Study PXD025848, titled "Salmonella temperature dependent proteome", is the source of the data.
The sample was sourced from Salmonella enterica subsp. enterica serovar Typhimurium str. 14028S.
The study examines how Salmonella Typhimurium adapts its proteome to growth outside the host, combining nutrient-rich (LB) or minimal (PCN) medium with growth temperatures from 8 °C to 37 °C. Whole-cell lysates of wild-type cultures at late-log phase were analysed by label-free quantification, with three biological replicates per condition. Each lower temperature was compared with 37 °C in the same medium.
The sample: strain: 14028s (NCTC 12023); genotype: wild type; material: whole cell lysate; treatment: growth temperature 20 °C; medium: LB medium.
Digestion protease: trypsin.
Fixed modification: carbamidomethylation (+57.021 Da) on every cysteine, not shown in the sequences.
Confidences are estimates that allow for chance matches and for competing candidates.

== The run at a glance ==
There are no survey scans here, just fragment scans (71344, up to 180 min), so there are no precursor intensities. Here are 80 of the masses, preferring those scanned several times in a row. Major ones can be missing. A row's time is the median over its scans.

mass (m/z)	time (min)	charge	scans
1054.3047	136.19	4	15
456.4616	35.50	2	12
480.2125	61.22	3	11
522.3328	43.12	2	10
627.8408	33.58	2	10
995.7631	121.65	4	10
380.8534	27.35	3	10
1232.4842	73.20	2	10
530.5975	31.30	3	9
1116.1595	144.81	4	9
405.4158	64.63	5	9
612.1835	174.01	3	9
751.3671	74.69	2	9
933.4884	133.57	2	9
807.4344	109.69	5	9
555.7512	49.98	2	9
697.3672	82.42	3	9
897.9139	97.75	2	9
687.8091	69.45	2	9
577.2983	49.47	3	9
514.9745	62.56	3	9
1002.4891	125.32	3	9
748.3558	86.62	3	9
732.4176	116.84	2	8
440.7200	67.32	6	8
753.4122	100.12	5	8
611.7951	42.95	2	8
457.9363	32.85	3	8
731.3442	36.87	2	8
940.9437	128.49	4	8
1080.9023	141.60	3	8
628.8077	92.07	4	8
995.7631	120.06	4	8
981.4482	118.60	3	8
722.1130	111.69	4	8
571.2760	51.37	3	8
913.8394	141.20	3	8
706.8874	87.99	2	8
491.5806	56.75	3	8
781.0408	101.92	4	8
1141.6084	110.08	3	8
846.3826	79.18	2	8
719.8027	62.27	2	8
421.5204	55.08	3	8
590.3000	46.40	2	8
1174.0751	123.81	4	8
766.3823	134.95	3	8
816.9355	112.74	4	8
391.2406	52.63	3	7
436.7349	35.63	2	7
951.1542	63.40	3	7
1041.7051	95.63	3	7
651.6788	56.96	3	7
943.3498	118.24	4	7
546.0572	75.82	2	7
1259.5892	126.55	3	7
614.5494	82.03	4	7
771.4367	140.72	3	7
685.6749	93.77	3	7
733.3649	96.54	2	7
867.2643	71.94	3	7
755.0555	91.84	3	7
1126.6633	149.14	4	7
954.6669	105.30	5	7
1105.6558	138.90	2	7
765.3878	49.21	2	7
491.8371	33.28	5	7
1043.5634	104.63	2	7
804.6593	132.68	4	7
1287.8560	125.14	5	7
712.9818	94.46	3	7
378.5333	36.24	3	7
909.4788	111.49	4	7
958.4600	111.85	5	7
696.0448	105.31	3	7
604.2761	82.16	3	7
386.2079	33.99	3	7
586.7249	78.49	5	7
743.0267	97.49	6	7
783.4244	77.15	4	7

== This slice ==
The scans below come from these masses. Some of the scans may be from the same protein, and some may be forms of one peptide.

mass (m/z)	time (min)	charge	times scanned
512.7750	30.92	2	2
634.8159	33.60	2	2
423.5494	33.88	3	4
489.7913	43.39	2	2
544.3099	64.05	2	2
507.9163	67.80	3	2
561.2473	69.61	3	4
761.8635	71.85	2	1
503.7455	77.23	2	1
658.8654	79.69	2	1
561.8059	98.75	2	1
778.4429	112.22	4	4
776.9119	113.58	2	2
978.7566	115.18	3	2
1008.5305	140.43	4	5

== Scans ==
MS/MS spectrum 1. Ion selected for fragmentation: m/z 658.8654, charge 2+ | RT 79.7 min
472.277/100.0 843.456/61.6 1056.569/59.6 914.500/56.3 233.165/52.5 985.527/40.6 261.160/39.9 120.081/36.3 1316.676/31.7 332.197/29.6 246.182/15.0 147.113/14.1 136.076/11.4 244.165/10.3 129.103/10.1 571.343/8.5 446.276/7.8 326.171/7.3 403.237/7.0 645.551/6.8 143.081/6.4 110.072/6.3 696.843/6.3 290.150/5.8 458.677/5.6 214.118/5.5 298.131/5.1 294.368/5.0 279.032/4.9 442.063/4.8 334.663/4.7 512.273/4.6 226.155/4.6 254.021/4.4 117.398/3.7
Leading candidate: LFAAAGQSVPEVK
P(correct): 0.99
Runners-up: none
Protein: Chaperone protein HtpG (htpG, P58480)
Fragment assignments: Imm-F (120.081), y1-H2O (129.103), int(AA) (143.081), y1 (147.113), int(AAA) (214.118), a2 (233.165), y2 (246.182), b2 (261.160), int(FAA) (290.150), int(VPE) (326.171), b3 (332.197), b4 (403.237), y4 (472.277), y5 (571.343), y8 (843.456), y9 (914.500), y10 (985.527), y11 (1056.569)

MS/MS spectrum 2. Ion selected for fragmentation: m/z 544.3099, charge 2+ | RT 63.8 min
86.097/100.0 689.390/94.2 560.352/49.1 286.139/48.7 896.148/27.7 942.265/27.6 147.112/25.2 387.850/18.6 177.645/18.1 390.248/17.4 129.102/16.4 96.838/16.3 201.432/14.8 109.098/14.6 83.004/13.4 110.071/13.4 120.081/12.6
Leading candidate: GDLLEGISRK
P(correct): 0.99
Runners-up: none
Protein: Fructose-1,6-bisphosphatase (glpX, A0A0F6B9R6)
Fragment assignments: Imm-L/I (86.097), y1-H2O (129.102), y1 (147.112), b3 (286.139), y3 (390.248), y5 (560.352), y6 (689.390)

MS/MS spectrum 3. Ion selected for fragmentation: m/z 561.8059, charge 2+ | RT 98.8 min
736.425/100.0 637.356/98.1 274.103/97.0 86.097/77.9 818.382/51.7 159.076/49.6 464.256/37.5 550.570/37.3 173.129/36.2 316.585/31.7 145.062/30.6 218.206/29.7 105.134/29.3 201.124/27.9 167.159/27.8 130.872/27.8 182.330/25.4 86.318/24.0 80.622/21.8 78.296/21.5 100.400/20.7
Leading candidate: TGDIVDYLVK
P(correct): 0.90
Runners-up: none
Protein: Proline--tRNA ligase (proS, Q7CR62)
Fragment assignments: Imm-L/I (86.097), b2 (159.076), b3 (274.103), y5 (637.356), y6 (736.425)

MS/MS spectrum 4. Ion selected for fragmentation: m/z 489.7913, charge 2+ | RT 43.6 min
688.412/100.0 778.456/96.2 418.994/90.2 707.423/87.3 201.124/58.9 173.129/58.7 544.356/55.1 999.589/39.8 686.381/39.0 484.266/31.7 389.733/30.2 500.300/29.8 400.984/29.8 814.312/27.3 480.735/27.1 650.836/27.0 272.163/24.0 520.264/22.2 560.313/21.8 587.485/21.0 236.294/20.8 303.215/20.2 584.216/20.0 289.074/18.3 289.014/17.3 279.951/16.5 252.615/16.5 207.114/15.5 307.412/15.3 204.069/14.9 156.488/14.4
Leading candidate: SLAYGALRK
P(correct): 0.99
Runners-up: none
Protein: PTS system N,N'-diacetylchitobiose-specific EIIA component (celC, A0A0F6B0P8)
Fragment assignments: a2 (173.129), b2 (201.124), b3 (272.163), y2 (303.215), y7++ (389.733), y5 (544.356), y6 (707.423), y7 (778.456)

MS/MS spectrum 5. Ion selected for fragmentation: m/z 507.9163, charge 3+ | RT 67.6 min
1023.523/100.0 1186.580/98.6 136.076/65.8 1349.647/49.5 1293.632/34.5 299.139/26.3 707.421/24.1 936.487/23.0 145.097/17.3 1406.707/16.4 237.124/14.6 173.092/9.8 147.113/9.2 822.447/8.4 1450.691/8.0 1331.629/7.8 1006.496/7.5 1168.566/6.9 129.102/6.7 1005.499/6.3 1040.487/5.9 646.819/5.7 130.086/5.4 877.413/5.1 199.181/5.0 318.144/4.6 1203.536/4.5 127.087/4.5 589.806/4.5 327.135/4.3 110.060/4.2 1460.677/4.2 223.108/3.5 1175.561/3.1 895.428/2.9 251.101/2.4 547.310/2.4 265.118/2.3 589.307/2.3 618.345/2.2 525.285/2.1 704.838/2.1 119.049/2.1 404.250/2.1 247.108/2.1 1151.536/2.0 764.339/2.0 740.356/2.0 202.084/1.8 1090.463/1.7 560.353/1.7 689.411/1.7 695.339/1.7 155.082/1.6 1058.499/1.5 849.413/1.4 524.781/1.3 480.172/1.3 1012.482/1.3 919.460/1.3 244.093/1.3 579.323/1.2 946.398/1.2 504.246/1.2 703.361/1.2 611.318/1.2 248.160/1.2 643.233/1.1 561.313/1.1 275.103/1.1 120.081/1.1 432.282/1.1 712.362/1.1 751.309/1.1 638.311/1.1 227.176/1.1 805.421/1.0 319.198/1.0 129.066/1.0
Leading candidate: ATYYSNDFRSGLK
P(correct): 0.99
Runners-up: none
Protein: Elongation factor P (efp, P64036)
Fragment assignments: Imm-F (120.081), y1-H2O (129.102), y1-NH3 (130.086), Imm-Y (136.076), a2 (145.097), y1 (147.113), b2-H2O (155.082), b2 (173.092), int(SN) (202.084), int(YS-CO) (223.108), int(TY-CO) (237.124), int(TY-H2O) (247.108), int(YS) (251.101), int(TY) (265.118), int(YY-CO) (299.139), b3-H2O (318.144), int(YY) (327.135), y4 (404.250), int(YSND) (480.172), y5 (560.353), y6-H2O (689.411), y6 (707.421), y7-NH3 (805.421), y7 (822.447), y8-NH3 (919.460), y8 (936.487), y9-NH3 (1006.496), y9 (1023.523), y10-H2O (1168.566), y10 (1186.580), y11-H2O (1331.629), y11 (1349.647), y12 (1450.691)

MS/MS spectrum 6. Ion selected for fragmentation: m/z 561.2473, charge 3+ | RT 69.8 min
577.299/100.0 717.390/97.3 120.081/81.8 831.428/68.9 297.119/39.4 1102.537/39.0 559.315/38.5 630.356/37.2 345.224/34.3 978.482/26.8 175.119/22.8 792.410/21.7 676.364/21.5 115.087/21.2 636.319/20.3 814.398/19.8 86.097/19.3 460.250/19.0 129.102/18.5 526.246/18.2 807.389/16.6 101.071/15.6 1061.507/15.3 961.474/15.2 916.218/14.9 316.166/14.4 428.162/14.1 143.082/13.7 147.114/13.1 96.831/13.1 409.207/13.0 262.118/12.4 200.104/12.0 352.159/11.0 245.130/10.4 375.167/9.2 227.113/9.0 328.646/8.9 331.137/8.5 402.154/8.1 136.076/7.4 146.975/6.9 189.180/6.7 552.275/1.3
Leading candidate: unknown
Some peaks fit a peptide that may have been co-isolated: AAFNSAVDAVR (2+), giving b2 (143.082), y1 (175.119), y3 (345.224), y4 (460.250), y6 (630.356), y7 (717.390), y8 (831.428)

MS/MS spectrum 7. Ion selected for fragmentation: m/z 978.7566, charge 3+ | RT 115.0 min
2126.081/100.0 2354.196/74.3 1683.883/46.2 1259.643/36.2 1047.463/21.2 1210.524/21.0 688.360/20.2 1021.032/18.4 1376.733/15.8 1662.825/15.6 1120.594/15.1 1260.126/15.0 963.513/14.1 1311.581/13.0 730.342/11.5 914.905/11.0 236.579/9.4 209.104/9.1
Leading candidate: DAYSFHTSQESLQETYDAMYAAYSR
P(correct): 0.60
Runners-up: something else (prob. 0.40)
Protein: Proline--tRNA ligase (proS, Q7CR62), if the peptide is right
Fragment assignments: y6 (730.342), y9 (1047.463), y10 (1210.524), y11 (1311.581)

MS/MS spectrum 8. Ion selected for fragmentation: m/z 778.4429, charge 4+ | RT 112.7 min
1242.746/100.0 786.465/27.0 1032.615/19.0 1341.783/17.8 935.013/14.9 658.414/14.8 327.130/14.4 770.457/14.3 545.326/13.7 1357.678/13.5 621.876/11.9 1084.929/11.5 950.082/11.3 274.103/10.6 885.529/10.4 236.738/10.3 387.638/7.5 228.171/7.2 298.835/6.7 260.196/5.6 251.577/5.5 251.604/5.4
Leading candidate: GDTAGTGGKPATLSTGAVVKVPLFVQIGEVIK
P(correct): 0.90
Runners-up: none
Protein: Elongation factor P (efp, P64036)
Fragment assignments: int(VK) (228.171), y2 (260.196), b3 (274.103), b4-H2O (327.130), y5 (545.326), y11++ (621.876), y6 (658.414), y7 (786.465), y8 (885.529), b21++ (935.013), y9 (1032.615), y11 (1242.746)

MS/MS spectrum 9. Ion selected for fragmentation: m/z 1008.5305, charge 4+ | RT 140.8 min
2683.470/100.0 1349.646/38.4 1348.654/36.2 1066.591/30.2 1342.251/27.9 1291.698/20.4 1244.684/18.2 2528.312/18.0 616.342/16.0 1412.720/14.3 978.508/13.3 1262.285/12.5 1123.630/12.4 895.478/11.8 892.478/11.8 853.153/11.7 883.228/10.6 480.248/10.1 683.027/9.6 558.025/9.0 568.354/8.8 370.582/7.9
Leading candidate: not identified

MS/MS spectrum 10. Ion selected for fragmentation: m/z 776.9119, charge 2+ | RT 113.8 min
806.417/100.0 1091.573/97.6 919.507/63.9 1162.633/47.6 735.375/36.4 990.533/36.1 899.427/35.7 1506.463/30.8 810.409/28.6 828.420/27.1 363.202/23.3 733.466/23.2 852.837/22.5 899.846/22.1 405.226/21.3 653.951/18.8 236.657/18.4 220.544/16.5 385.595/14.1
Leading candidate: GIGYATALAFVDAGAR
P(correct): 0.90
Runners-up: none
Protein: 2,3-dihydro-2,3-dihydroxybenzoate dehydrogenase (entA, A0A0F6AY86)
Fragment assignments: y7 (735.375), y8 (806.417), y9 (919.507), y10 (990.533), y11 (1091.573), y12 (1162.633)

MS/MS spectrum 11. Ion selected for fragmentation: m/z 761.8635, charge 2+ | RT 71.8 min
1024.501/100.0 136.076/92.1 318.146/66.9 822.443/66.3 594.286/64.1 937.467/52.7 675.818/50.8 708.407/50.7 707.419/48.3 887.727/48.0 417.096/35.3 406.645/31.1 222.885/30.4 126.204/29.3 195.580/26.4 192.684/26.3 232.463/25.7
Relative to scan 5, the neutral mass is about 0.99 Da heavier. Shared peaks include scan 5's y6 and y7. Moved by the same mass: scan 5's y8 to 937.467, y9 to 1024.501.
Leading candidate: ATYYSN(+0.98)DFRSGLK
P(correct): 0.99
Runners-up: none
Protein: Elongation factor P (efp, P64036)
Fragment assignments: Imm-Y (136.076), b3-H2O (318.146), y10++ (594.286), y11++ (675.818), y6 (707.419), y7 (822.443), y8 (937.467), y9 (1024.501)

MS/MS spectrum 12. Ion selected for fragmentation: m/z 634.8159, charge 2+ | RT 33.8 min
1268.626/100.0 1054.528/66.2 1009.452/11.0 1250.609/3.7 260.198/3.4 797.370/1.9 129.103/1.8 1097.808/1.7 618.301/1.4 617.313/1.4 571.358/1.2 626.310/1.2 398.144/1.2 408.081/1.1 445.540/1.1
Leading candidate: VDTRSGEYVSR
P(correct): 0.60
Runners-up: something else (prob. 0.40)
Protein: Elongation factor P (efp, P64036), if the peptide is right
Fragment assignments: precursor-NH3++ (626.310), y7 (797.370), y9 (1054.528), precursor (1268.626)

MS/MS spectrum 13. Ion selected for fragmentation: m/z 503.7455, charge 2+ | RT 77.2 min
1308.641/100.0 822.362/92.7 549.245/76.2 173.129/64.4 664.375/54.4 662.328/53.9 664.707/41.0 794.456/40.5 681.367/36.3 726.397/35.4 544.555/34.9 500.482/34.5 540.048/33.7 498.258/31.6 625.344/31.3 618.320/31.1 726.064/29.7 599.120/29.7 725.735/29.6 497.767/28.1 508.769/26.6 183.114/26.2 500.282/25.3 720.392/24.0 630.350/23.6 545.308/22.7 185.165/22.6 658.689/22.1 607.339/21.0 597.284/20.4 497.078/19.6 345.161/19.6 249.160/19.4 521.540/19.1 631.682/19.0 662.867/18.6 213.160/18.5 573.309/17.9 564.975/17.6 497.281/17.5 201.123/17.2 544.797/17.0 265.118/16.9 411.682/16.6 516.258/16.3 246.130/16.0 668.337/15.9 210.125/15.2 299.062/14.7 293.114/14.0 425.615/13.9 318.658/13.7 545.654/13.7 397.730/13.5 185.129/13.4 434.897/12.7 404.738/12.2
Leading candidate: ALCLGDMAR
P(correct): 0.90
Runners-up: none
Protein: Fructose-1,6-bisphosphatase (glpX, A0A0F6B9R6)
Fragment assignments: b2 (185.129), b3 (345.161), y7++ (411.682), y5 (549.245), y6 (662.328), y7 (822.362)

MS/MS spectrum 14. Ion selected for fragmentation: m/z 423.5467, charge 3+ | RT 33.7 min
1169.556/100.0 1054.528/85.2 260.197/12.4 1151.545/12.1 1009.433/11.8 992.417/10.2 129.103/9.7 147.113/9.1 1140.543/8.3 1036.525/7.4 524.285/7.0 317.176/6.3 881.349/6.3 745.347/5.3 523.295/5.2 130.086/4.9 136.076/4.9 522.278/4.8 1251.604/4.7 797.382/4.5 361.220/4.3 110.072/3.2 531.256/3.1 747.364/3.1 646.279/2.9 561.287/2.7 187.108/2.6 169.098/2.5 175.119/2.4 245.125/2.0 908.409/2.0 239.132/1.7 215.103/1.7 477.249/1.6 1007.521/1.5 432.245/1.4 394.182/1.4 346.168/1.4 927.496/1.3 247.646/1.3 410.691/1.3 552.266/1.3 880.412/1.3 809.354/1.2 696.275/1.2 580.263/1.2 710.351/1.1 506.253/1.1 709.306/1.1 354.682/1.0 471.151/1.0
Leading candidate: VDTRSGEYVSR
P(correct): 0.99
Runners-up: none
Protein: Elongation factor P (efp, P64036)
Fragment assignments: Imm-Y (136.076), y1 (175.119), a2 (187.108), b2 (215.103), y2-NH3 (245.125), y3 (361.220), y8++ (477.249), y4 (524.285), y6 (710.351), b7 (745.347), y7 (797.382), a8 (880.412), b8 (908.409), y9-H2O (1036.525), y9 (1054.528), y10-H2O (1151.545), y10 (1169.556)

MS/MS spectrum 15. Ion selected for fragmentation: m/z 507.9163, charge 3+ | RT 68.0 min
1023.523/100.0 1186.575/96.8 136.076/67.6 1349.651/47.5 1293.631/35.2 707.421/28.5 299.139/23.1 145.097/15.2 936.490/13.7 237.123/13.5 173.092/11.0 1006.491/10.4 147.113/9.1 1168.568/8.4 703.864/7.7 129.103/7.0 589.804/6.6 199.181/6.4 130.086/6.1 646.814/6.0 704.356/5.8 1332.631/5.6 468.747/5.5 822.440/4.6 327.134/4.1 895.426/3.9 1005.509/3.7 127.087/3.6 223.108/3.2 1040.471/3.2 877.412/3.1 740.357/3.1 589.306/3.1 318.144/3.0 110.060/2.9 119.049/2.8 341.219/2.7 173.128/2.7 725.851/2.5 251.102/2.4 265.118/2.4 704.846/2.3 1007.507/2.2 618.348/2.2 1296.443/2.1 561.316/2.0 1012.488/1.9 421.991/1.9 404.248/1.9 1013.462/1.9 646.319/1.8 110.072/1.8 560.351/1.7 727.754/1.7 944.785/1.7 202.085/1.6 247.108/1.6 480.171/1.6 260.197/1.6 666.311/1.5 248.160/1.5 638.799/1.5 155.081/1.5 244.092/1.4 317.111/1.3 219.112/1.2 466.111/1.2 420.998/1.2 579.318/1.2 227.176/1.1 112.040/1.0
The same precursor as scan 5 and at about the same time. Shared peaks include that scan's y4, y5, y6, y7, y8, y9, y10 and y11.
Leading candidate: ATYYSNDFRSGLK
P(correct): 0.99
Runners-up: none
Protein: Elongation factor P (efp, P64036)
Fragment assignments: y1-H2O (129.103), y1-NH3 (130.086), Imm-Y (136.076), a2 (145.097), y1 (147.113), b2-H2O (155.081), b2 (173.092), int(YS-CO) (223.108), int(TY-CO) (237.123), int(TY-H2O) (247.108), int(YS) (251.102), y2 (260.197), int(TY) (265.118), int(YY-CO) (299.139), int(SND) (317.111), b3-H2O (318.144), int(YY) (327.134), y4 (404.248), y8++ (468.747), int(YSND) (480.171), y5 (560.351), y6 (707.421), y12++ (725.851), y7 (822.440), y8 (936.490), y9-H2O (1005.509), y9-NH3 (1006.491), y9 (1023.523), y10-H2O (1168.568), y10 (1186.575), y11-NH3 (1332.631), y11 (1349.651)

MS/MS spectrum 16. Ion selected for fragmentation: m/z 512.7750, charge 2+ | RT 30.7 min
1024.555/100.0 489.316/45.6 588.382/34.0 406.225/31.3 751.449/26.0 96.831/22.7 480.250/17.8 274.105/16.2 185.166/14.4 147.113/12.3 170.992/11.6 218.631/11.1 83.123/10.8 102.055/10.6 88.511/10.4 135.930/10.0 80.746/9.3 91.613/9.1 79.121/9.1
Leading candidate: SGEYVSRVK
P(correct): 0.99
Runners-up: none
Protein: Elongation factor P (efp, P64036)
Fragment assignments: Imm-E (102.055), y1 (147.113), b3 (274.105), y4 (489.316), y5 (588.382), y6 (751.449)

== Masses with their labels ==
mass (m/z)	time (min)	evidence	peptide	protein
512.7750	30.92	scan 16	SGEYVSRVK	efp
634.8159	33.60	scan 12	VDTRSGEYVSR (uncertain)	efp, if the peptide is right
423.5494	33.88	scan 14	VDTRSGEYVSR	efp
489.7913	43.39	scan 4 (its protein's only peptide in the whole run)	SLAYGALRK	celC (rests on one peptide)
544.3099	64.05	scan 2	GDLLEGISRK	glpX
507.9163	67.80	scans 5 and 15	ATYYSNDFRSGLK	efp
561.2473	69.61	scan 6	not assigned	-
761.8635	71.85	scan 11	ATYYSN(+0.98)DFRSGLK	efp
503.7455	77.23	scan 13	ALCLGDMAR	glpX
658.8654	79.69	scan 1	LFAAAGQSVPEVK	htpG
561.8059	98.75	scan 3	TGDIVDYLVK	proS
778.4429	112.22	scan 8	GDTAGTGGKPATLSTGAVVKVPLFVQIGEVIK	efp
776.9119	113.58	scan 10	GIGYATALAFVDAGAR	entA
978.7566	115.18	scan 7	DAYSFHTSQESLQETYDAMYAAYSR (uncertain)	proS, if the peptide is right
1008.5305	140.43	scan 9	not assigned	-

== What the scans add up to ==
- Scans 2 and 13: 2 peptides of Fructose-1,6-bisphosphatase (glpX, A0A0F6B9R6). These scans cover residues 296-304 and 318-327 of its 366 residues.
- Scans 5, 8, 11, 14, 15 and 16: 4 peptides of Elongation factor P (efp, P64036). These scans cover residues 2-14 and 144-188 of its 188 residues. Scan 12 may belong here too.